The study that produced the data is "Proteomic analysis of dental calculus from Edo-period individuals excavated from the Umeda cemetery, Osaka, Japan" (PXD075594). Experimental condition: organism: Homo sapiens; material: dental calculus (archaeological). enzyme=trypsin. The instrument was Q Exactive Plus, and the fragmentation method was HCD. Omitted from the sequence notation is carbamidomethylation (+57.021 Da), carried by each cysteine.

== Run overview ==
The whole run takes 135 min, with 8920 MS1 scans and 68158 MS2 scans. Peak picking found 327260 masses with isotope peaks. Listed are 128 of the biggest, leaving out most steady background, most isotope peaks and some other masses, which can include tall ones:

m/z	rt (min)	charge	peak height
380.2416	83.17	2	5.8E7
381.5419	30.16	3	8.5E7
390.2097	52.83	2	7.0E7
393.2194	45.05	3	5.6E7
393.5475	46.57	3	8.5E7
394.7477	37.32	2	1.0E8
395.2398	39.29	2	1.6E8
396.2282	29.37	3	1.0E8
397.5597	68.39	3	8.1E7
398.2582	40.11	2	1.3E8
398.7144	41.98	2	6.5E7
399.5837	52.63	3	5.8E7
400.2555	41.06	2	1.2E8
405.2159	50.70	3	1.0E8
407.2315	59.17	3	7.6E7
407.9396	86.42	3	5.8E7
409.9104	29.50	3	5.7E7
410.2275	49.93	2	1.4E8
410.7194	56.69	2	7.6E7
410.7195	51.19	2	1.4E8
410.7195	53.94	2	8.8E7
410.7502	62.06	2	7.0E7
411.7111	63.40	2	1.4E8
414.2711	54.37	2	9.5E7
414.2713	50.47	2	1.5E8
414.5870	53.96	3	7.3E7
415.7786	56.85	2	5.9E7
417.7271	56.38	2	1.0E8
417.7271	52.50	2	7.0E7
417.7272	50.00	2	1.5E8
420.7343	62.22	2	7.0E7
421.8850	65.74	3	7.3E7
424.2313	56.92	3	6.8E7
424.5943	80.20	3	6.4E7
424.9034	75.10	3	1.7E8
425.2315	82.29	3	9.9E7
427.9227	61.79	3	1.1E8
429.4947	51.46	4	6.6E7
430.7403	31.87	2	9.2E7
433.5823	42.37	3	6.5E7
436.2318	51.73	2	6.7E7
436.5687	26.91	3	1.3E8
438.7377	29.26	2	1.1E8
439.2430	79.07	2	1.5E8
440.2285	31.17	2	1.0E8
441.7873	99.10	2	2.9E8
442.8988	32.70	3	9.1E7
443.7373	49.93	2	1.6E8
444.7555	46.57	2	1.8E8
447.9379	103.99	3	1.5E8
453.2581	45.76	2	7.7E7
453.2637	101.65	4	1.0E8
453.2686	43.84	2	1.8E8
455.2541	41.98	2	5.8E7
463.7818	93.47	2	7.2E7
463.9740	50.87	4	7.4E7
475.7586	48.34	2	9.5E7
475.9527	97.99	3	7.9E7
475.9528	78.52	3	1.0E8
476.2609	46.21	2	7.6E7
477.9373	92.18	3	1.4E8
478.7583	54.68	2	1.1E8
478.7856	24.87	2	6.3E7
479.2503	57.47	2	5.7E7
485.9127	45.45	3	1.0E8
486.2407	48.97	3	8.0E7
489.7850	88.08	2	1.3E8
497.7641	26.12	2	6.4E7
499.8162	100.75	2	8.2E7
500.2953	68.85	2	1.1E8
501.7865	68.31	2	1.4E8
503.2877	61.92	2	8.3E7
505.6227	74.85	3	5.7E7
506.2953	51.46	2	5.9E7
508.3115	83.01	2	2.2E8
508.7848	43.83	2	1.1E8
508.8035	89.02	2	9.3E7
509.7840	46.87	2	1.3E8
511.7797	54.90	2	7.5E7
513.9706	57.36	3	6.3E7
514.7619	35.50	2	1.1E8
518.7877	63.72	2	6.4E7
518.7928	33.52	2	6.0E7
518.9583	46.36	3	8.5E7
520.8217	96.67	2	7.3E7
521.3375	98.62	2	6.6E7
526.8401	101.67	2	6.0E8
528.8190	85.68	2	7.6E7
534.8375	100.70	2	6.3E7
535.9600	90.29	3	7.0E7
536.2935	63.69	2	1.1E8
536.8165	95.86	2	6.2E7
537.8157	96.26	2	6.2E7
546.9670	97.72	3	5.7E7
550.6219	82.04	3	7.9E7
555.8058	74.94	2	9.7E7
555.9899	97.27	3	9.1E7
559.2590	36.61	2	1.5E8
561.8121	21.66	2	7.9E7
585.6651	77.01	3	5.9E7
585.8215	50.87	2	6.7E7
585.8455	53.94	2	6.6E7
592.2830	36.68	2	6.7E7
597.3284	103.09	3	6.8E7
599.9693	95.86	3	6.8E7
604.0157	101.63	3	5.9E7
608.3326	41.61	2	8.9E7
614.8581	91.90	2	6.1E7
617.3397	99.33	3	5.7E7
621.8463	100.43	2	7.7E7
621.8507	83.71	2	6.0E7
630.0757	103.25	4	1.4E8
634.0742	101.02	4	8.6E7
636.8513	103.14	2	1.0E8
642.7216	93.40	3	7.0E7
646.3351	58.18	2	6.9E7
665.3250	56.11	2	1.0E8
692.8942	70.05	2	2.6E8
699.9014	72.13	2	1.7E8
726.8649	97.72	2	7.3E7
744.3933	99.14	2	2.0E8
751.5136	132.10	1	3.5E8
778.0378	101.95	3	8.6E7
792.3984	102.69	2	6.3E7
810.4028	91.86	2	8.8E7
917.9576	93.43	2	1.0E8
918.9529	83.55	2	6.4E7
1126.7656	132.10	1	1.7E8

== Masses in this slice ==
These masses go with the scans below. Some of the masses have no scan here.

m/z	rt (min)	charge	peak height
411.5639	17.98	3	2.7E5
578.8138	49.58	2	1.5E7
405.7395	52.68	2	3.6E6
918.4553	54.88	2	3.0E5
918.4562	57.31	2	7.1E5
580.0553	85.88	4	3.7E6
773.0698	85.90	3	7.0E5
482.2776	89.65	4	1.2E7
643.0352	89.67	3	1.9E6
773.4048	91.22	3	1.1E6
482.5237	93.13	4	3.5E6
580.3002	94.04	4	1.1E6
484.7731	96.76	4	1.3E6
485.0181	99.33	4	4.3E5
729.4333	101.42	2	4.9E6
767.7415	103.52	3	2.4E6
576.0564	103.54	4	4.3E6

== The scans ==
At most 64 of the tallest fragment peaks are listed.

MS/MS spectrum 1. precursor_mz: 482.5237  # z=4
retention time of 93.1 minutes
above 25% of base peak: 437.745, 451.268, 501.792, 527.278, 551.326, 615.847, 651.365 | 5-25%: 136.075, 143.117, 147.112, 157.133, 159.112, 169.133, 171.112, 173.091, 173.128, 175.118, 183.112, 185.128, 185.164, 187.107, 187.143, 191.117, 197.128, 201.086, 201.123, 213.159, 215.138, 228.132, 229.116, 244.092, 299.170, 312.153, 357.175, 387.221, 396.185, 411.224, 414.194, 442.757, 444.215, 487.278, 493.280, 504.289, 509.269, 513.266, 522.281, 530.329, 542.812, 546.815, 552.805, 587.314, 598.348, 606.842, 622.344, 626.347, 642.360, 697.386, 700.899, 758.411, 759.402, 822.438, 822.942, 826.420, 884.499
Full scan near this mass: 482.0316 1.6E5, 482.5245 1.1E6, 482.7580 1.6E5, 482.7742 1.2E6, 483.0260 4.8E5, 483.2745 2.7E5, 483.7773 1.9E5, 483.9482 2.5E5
Call: LGLGADVAQ(+0.98)VTGALRSGRGK
Conf.: 99%
Peak labels: a2 143.117; y1 147.112; int AL-CO 157.133; b2 171.112; int AQ(+0.98)-CO 173.091; int VT-CO 173.128; int VT-H2O 183.112; int AL 185.128; y2-NH3 187.107; int AQ(+0.98) 201.086; int VT 201.123; int GLG 228.132; int Q(+0.98)V 229.116; int GAD 244.092; int GLGA 299.170; int LGAD 357.175; y9-NH3(2+) 442.757; y9(2+) 451.268; y10-NH3(2+) 493.280; y10(2+) 501.792; y5 504.289; b6-H2O 509.269; b6 527.278; y11-NH3(2+) 542.812; y11(2+) 551.326; y12-H2O(2+) 606.842; y12(2+) 615.847; b7 626.347; y13-H2O(2+) 642.360; y13(2+) 651.365; b8 697.386; y14(2+) 700.899; y15(2+) 758.411; y17(2+) 822.438; y17(2+)+i 822.942; b9 826.420; y9-NH3 884.499

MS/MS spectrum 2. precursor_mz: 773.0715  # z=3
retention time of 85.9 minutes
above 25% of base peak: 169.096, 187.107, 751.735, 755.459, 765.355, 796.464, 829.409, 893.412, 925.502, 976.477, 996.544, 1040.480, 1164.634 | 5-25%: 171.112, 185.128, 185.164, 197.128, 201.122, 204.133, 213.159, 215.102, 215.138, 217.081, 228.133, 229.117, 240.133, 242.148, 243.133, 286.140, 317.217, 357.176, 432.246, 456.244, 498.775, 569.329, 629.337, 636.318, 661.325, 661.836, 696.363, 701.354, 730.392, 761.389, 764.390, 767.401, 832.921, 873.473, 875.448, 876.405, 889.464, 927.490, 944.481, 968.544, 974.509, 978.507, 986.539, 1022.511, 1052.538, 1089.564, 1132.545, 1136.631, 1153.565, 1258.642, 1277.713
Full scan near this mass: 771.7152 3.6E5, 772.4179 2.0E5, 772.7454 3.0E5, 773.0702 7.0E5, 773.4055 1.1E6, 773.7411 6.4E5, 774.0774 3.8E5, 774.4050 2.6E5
Call: VQLRALDEAPAIFQEM(+15.99)REGK
Conf.: 99%
Peak labels: y2-NH3 187.107; y2 204.133; b2 228.133; int APA 240.133; b9(2+) 498.775; y5 636.318; y11(2+) 661.325; y6-CH4SO 701.354; precursor-CH4SO(3+) 751.735; y6 765.355; b7 796.464; y7-CH4SO 829.409; y7 893.412; b8 925.502; a9 968.544; y8-CH4SO 976.477; b9 996.544; y8 1040.480; y9-CH4SO 1089.564; a11 1136.631; y9 1153.565; b11 1164.634; b12 1277.713

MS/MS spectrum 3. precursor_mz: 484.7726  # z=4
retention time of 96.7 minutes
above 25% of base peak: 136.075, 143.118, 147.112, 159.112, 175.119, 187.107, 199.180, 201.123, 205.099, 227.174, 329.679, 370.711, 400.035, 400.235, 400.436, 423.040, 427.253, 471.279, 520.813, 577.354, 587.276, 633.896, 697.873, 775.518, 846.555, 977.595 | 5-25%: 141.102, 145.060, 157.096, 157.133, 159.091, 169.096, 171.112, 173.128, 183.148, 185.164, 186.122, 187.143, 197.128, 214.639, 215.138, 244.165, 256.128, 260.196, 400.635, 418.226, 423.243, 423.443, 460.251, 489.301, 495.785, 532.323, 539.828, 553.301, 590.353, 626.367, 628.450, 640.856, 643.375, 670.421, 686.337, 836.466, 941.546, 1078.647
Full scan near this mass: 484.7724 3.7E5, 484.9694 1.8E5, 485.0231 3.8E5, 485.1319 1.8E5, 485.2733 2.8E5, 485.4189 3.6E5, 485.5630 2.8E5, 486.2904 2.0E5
Call: GSGKQEVATTMAFVRLLK
Conf.: 99%
Peak labels: b2 145.060; y1 147.112; y3(2+) 187.143; y2 260.196; y8(2+) 489.301; y9(2+) 539.828; b6 587.276; y10(2+) 590.353; y5 628.450; b7 686.337; y6 775.518; y7 846.555; y8 977.595; y9 1078.647

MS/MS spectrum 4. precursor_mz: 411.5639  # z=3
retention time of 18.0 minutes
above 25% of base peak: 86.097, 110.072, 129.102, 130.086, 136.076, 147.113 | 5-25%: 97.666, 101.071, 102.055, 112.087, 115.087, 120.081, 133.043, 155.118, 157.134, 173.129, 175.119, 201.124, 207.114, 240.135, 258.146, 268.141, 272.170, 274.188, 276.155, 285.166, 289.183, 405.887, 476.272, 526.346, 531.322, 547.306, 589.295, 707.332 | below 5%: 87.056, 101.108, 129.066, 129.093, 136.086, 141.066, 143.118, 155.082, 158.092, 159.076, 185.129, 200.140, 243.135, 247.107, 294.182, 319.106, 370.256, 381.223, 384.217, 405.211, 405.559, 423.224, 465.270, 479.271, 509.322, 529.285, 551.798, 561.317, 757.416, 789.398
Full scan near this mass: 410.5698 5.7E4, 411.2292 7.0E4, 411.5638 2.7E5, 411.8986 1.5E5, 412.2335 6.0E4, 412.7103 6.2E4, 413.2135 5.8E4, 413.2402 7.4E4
Call: QRLKCASLQ(+0.98)K
Conf.: 99%
Peak labels: imm L/I 86.097; a1 101.071; imm K 101.108; imm R-NH3 112.087; y1-H2O 129.102; y1-NH3 130.086; imm C(cam) 133.043; y1 147.113; y2-H2O 258.146; b2-NH3 268.141; y2 276.155; b2 285.166; int CAS 319.106; a3 370.256; b3-NH3 381.223; precursor-H2O(3+) 405.559; precursor-NH3(3+) 405.887; y4 476.272; b8(2+) 479.271; b4-NH3 509.322; b4 526.346; y5 547.306; y6 707.332; b6 757.416

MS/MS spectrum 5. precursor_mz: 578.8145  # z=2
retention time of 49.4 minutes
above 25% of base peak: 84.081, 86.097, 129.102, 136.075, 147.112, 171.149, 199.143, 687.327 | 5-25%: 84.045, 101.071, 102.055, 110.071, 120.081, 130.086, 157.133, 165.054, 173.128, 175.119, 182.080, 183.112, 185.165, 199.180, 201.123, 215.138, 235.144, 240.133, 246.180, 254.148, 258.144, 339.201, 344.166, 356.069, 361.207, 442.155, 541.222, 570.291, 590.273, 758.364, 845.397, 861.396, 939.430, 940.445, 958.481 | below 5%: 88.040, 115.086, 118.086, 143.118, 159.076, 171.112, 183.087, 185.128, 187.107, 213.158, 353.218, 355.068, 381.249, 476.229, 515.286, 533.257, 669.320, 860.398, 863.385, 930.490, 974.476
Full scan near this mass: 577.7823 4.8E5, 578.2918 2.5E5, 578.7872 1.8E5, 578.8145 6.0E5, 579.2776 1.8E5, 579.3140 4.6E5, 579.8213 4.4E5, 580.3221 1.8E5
Call: VVISAPGGN(+0.98)DVK
Conf.: 98%
Peak labels: imm K-NH3 84.081; imm L/I 86.097; imm D 88.040; y1-H2O 129.102; y1-NH3 130.086; y1 147.112; int SA 159.076; a2 171.149; int IS-CO 173.128; int IS-H2O 183.112; int VI-CO 185.165; b2 199.143; int IS 201.123; int VI 213.158; y2 246.180; y7(2+) 344.166; y3 361.207; b4-H2O 381.249; int PGGN(+0.98)D 442.155; y4 476.229; y5 533.257; int PGGN(+0.98)DV 541.222; y6 590.273; y7-H2O 669.320; y7 687.327; y8 758.364; y9 845.397; y10 958.481

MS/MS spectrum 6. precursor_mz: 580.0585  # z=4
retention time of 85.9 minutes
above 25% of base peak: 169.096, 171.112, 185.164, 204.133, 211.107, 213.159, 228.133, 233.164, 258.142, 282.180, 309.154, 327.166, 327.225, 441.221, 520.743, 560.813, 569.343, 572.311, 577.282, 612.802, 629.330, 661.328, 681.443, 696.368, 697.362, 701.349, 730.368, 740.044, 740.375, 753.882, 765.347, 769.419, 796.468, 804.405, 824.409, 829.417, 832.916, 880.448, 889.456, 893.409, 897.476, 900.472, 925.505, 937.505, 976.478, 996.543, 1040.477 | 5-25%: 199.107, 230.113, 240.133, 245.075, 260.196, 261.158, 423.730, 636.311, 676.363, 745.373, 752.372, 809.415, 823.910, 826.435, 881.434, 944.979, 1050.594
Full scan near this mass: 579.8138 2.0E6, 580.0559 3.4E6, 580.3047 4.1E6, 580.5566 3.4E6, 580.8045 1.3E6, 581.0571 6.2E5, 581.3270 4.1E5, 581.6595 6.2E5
Same neutral mass as scan 2, in a different charge state and at about the same time. Shared peaks include that scan's b8, b9, y2, y5, y6, y7, y8 and y11(2+).
Call: VQLRALDEAPAIFQEM(+15.99)REGK
Conf.: 90%
Peak labels: y2 204.133; b2-NH3 211.107; b2 228.133; int APA 240.133; int PAI 282.180; y11(3+) 441.221; y8(2+) 520.743; y5-CH4SO 572.311; y9(2+) 577.282; y10(2+) 612.802; y11-CH4SO(2+) 629.330; y5 636.311; y11(2+) 661.328; b6 681.443; y18(3+) 697.362; y6-CH4SO 701.349; y19(3+) 740.044; y19(3+)+i 740.375; y6 765.347; b7 796.468; y7-CH4SO 829.417; y7 893.409; b8 925.505; y8-CH4SO 976.478; b9 996.543; y8 1040.477

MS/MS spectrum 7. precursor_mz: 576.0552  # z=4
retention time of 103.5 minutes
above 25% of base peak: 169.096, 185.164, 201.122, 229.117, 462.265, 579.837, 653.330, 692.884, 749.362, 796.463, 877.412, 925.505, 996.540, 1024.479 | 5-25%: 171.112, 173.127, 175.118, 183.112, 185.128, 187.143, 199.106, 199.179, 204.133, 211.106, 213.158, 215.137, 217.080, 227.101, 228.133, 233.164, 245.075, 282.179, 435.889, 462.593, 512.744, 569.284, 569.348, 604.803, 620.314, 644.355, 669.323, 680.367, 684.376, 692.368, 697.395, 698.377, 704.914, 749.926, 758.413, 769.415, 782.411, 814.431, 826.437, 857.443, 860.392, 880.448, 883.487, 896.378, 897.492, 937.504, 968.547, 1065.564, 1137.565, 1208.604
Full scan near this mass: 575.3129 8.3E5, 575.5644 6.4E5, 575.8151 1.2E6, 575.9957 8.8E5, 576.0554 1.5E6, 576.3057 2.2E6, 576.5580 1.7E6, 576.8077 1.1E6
Compared with scan 2, the neutral mass is about 16.00 Da lighter. Recurring here: that scan's b2, b7, b8, b9 and y2. Moved by the same mass: scan 2's y5 to 620.314, y6 to 749.362, y7 to 877.412, y8 to 1024.479, y9 to 1137.565.
Call: VQLRALDEAPAIFQEMREGK
Conf.: 99%
Peak labels: y2 204.133; b2-NH3 211.106; b2 228.133; int PAI 282.179; y11(3+) 435.889; y8(2+) 512.744; y9(2+) 569.284; y10(2+) 604.803; y5 620.314; y11(2+) 653.330; y6 749.362; b7 796.463; y7-NH3 860.392; y7 877.412; b8 925.505; a9 968.547; b9 996.540; y8 1024.479; y9 1137.565; y10 1208.604

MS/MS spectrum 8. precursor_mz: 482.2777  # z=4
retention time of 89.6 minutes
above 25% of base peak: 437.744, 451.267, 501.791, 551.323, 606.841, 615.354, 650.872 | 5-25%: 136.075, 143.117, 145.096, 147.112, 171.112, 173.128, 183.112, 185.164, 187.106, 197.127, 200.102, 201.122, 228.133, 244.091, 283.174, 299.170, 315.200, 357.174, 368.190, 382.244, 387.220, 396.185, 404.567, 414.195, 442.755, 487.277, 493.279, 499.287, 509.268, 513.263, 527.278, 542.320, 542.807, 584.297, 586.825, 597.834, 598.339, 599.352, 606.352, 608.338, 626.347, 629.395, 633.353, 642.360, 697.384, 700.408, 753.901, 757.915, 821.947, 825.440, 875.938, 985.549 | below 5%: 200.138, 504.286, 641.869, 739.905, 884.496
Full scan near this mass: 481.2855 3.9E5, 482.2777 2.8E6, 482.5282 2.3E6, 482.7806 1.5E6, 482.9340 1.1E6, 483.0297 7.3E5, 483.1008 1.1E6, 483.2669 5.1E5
Relative to scan 1, the neutral mass is about 0.98 Da lighter. Recurring here: scan 1's b6, b7, b8, y1, y5, y9(2+), y10(2+) and y11(2+). Moved by the same mass, divided by the ion's charge: that scan's b9 to 825.440, y12(2+) to 615.354, y13(2+) to 650.872, y14(2+) to 700.408, y15(2+) to 757.915.
Call: LGLGADVAQVTGALRSGRGK
Conf.: 99%
Peak labels: a2 143.117; y1 147.112; b2 171.112; int VT-CO 173.128; int VT-H2O 183.112; y2-NH3 187.106; int AQ 200.102; int QV-CO 200.138; int VT 201.122; int QV 228.133; int GAD 244.091; int VAQ 299.170; int LGAD 357.174; int DVAQ 414.195; y9-NH3(2+) 442.755; y9(2+) 451.267; y10-NH3(2+) 493.279; a6 499.287; y10(2+) 501.791; y5 504.286; b6-H2O 509.268; b6 527.278; y11-H2O(2+) 542.320; y11-NH3(2+) 542.807; y11(2+) 551.323; y12-H2O(2+) 606.352; y12-NH3(2+) 606.841; b7-H2O 608.338; y12(2+) 615.354; b7 626.347; y13-H2O(2+) 641.869; y13-NH3(2+) 642.360; y13(2+) 650.872; b8 697.384; y14(2+) 700.408; y15(2+) 757.915; y17(2+) 821.947; b9 825.440; y9-NH3 884.496; y10-NH3 985.549

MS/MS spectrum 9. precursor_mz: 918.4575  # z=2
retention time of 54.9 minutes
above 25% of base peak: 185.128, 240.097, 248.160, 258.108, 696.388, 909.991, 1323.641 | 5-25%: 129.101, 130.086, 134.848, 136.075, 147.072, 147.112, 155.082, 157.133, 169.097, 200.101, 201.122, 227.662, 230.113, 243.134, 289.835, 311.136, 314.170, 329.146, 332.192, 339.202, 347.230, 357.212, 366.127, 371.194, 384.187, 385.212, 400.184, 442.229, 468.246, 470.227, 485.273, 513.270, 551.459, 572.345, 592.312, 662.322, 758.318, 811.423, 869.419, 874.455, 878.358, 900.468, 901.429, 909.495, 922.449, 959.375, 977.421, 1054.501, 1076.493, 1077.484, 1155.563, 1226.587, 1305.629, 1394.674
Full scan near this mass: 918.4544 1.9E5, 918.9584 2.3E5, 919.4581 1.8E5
Call: ALEQAPATDQDSYVVTK
Conf.: 99%
Peak labels: y1-H2O 129.101; y1-NH3 130.086; imm Y 136.075; y1 147.112; a2 157.133; int AP 169.097; b2 185.128; int QA 200.101; int VT 201.122; int EQ-CO 230.113; int EQ-H2O 240.097; int LE 243.134; y2 248.160; int EQ 258.108; int EQA-H2O 311.136; b3 314.170; int EQA 329.146; y3 347.230; int DSY 366.127; int LEQ 371.194; b4 442.229; a5 485.273; b5 513.270; b6-H2O 592.312; y12(2+) 662.322; y6 696.388; y7 811.423; y8-NH3 922.449; y9 1054.501; y11 1226.587; y12-H2O 1305.629; y12 1323.641; y13 1394.674

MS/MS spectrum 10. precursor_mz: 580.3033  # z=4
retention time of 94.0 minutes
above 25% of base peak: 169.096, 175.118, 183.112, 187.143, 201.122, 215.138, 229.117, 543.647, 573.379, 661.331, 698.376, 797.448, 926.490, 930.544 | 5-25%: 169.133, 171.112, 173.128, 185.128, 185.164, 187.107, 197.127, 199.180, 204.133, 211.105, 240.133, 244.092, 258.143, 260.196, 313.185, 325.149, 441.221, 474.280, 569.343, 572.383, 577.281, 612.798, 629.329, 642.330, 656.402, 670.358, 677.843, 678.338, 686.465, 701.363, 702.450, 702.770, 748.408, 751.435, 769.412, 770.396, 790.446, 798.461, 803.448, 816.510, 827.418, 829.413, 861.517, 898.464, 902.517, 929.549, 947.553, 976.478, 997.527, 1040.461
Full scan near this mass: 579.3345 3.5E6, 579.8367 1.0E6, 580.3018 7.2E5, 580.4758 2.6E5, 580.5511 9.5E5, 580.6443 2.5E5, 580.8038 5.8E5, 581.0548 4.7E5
Call: VQ(+0.98)LRALDEAPAIFQEM(+15.99)REGK
Conf.: 40%
Peak labels: y2-NH3 187.107; a2 201.122; y2 204.133; b2-H2O 211.105; b2 229.117; int APA 240.133; y11(3+) 441.221; b5 569.343; y9(2+) 577.281; y10(2+) 612.798; y11-CH4SO(2+) 629.329; y11(2+) 661.331; b7 797.448; y7-CH4SO 829.413; b8 926.490; y8-CH4SO 976.478; b9 997.527

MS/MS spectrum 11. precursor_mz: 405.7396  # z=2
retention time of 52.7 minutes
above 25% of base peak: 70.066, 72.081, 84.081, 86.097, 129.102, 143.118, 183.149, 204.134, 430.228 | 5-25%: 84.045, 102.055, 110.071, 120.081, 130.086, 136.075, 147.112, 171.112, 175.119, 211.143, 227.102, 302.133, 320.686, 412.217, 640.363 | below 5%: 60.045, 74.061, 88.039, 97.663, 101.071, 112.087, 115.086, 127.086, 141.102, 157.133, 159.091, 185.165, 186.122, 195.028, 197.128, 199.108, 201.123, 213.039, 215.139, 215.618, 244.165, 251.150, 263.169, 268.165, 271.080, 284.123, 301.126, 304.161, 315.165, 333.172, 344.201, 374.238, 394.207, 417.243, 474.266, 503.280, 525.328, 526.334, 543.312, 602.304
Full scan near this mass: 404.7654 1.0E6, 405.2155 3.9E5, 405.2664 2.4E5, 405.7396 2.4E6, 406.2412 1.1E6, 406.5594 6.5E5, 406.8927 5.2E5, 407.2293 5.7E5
Call: GLPLPDAK
Conf.: 65%
Peak labels: imm P 70.066; imm K-NH3 84.081; imm L/I 86.097; imm D 88.039; y1-H2O 129.102; y1-NH3 130.086; a2 143.118; y1 147.112; b2 171.112; int LP-CO 183.149; y2-NH3 201.123; int LP 211.143; y4(2+) 215.618; b3 268.165; int PDA 284.123; y3-H2O 315.165; y6(2+) 320.686; y3 333.172; y4-H2O 412.217; y4 430.228; y5 543.312; y6 640.363

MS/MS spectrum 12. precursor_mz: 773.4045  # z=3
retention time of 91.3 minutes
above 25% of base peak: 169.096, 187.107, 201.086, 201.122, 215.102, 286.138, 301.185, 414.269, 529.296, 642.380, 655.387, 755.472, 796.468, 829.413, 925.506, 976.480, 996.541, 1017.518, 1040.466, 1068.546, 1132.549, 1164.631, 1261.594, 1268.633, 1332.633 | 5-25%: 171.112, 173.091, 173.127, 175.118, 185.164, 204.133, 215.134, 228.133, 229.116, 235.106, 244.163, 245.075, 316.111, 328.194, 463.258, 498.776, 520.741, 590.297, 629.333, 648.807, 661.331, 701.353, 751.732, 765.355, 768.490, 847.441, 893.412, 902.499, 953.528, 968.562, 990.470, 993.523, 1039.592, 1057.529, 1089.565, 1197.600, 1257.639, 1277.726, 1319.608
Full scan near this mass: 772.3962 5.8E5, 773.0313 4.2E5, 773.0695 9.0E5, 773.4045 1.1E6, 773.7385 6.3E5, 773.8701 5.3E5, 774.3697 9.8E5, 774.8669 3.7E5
Call: VQLRALDEAPAIFQEM(+15.99)REGK at M+1
Conf.: 90%
Peak labels: y2-NH3 187.107; y2 204.133; b2 228.133; int DEA 316.111; b8(2+) 463.258; b9(2+) 498.776; y8(2+) 520.741; y11-CH4SO(2+) 629.333; y11(2+) 661.331; y6-CH4SO 701.353; precursor-CH4SO(3+) 751.732; y6 765.355; b7 796.468; y7-CH4SO 829.413; y7 893.412; b8 925.506; y8-CH4SO 976.480; b9 996.541; y8 1040.466; b18(2+) 1057.529; y9-CH4SO 1089.565; b11 1164.631; b12 1277.726

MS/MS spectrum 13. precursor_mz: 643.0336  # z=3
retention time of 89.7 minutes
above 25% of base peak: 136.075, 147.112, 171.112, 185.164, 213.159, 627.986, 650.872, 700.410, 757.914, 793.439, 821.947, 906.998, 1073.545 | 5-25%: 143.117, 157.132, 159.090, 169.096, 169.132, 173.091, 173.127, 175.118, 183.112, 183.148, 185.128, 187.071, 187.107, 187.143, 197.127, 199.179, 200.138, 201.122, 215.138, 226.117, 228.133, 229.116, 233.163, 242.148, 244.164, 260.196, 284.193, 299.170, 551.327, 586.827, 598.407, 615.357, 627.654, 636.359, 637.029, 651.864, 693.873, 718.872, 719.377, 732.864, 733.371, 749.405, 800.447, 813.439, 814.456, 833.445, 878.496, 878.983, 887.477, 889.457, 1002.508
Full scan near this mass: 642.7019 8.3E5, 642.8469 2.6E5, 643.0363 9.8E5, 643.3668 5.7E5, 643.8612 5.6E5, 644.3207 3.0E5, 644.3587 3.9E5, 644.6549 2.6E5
Call: LGLGADVAQVTGALRSGRGK at M+1
Conf.: 99%
Peak labels: a2 143.117; y1 147.112; int AL-CO 157.132; b2 171.112; int VT-CO 173.127; int VT-H2O 183.112; int AL 185.128; int AD 187.071; y2-NH3 187.107; int QV-CO 200.138; int VT 201.122; int QV 228.133; int LGA 242.148; b3 284.193; int VAQ 299.170; y11(2+) 551.327; y12(2+) 615.357; precursor-NH3(3+) 637.029; y13(2+) 650.872; y14(2+) 700.410; y15-NH3(2+) 749.405; y15(2+) 757.914; y16(2+) 793.439; y17-NH3(2+) 813.439; y17(2+) 821.947; y18(2+) 878.496; y19(2+) 906.998

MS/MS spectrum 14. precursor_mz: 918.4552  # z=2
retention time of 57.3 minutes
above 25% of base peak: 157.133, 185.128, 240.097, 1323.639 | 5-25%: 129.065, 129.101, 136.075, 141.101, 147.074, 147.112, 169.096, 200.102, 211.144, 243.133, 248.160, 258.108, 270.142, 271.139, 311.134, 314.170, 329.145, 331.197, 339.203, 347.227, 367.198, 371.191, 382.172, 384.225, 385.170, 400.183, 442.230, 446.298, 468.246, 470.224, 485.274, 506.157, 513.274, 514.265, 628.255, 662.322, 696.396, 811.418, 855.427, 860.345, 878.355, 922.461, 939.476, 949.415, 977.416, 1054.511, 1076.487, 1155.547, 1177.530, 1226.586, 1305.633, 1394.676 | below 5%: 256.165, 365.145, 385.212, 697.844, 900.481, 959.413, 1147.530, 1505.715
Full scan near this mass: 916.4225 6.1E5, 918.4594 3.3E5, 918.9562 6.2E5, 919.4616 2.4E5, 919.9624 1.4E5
The same precursor as scan 9, but 2 min later. The peaks in common include that scan's y3, y6, y7, y9, y11, y12, y12(2+) and y13.
Call: ALEQAPATDQDSYVVTK
Conf.: 99%
Peak labels: y1-H2O 129.101; imm Y 136.075; int AP-CO 141.101; y1 147.112; a2 157.133; int AP 169.096; b2 185.128; int QA 200.102; int EQ-H2O 240.097; int LE 243.133; y2 248.160; int EQ 258.108; int PAT 270.142; int EQA-H2O 311.134; b3 314.170; int EQA 329.145; y3 347.227; int LEQ 371.191; int PATD 385.170; b4 442.230; y4 446.298; a5 485.274; b5 513.274; int PATDQD 628.255; y12(2+) 662.322; y6 696.396; y13(2+) 697.844; y7 811.418; y8-NH3 922.461; y8 939.476; y9 1054.511; y10 1155.547; y11 1226.586; y12-H2O 1305.633; y12 1323.639; y13 1394.676; y14-NH3 1505.715

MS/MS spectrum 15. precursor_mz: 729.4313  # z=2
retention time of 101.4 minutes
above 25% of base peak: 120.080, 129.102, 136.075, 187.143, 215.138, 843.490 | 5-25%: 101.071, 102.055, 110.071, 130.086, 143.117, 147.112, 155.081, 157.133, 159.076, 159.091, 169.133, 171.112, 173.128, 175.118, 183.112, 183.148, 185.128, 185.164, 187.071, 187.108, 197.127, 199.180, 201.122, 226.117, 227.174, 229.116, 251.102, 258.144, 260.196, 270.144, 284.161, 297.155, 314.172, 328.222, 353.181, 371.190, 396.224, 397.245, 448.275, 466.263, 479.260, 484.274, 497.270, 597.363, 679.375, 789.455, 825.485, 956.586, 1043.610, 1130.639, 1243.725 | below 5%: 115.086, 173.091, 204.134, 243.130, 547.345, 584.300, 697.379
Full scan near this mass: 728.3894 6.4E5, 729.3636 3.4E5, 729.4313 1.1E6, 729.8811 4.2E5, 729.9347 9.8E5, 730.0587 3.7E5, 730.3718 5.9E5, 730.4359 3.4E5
Call: TLLSSIPGAAVTSIK
Conf.: 99%
Peak labels: y1-H2O 129.102; y1-NH3 130.086; int AV-CO 143.117; y1 147.112; int PG 155.081; int AV 171.112; int LS-CO 173.128; int LS-H2O 183.112; a2 187.143; b2-H2O 197.127; int LL-CO 199.180; int LS 201.122; b2 215.138; int PGA 226.117; int LL 227.174; y2 260.196; int PGAA 297.155; b3 328.222; int PGAAV 396.224; b4-H2O 397.245; y4 448.275; b5-H2O 484.274; int PGAAVT 497.270; y5 547.345; b6-H2O 597.363; y9-H2O 825.485; y9 843.490; y10 956.586; y11 1043.610; y12 1130.639; y13 1243.725

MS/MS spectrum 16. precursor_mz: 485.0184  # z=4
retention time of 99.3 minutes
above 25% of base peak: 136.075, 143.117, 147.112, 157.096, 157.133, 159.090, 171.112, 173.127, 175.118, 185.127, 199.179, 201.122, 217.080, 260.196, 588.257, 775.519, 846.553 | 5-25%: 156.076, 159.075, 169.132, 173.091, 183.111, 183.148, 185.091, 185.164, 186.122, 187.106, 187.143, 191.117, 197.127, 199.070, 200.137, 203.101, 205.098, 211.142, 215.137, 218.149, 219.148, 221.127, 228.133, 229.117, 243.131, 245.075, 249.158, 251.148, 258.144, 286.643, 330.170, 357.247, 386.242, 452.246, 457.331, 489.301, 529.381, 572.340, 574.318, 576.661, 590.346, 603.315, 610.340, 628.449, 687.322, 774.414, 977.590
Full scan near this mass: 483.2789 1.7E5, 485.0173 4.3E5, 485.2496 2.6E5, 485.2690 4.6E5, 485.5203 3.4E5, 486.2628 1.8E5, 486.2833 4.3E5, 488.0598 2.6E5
Relative to scan 3, this peptide measures about 0.98 Da heavier. Shared peaks include scan 3's y2, y3(2+), y5, y6, y7, y8, y8(2+) and y10(2+). Shifted by that mass: that scan's b6 to 588.257, b7 to 687.322.
Call: GSGKQ(+0.98)EVATTMAFVRLLK
Conf.: 90%
Peak labels: y1 147.112; y3(2+) 187.143; y2 260.196; y8(2+) 489.301; y4 529.381; b6 588.257; y10(2+) 590.346; y5 628.449; b7 687.322; y6 775.519; y7 846.553; y8 977.590

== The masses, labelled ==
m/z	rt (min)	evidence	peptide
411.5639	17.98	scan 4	QRLKCASLQ(+0.98)K
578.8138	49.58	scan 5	VVISAPGGN(+0.98)DVK
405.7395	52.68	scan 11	GLPLPDAK (uncertain)
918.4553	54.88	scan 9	ALEQAPATDQDSYVVTK
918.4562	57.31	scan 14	ALEQAPATDQDSYVVTK
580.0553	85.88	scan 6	VQLRALDEAPAIFQEM(+15.99)REGK
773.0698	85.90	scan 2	VQLRALDEAPAIFQEM(+15.99)REGK
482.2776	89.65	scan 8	LGLGADVAQVTGALRSGRGK
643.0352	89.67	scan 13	LGLGADVAQVTGALRSGRGK at M+1
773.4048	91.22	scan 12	VQLRALDEAPAIFQEM(+15.99)REGK at M+1
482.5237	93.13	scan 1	LGLGADVAQ(+0.98)VTGALRSGRGK
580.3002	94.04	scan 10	VQ(+0.98)LRALDEAPAIFQEM(+15.99)REGK (only a guess)
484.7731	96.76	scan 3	GSGKQEVATTMAFVRLLK
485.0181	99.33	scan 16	GSGKQ(+0.98)EVATTMAFVRLLK
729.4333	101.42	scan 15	TLLSSIPGAAVTSIK
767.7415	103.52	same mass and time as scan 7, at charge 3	VQLRALDEAPAIFQEMREGK
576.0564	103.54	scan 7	VQLRALDEAPAIFQEMREGK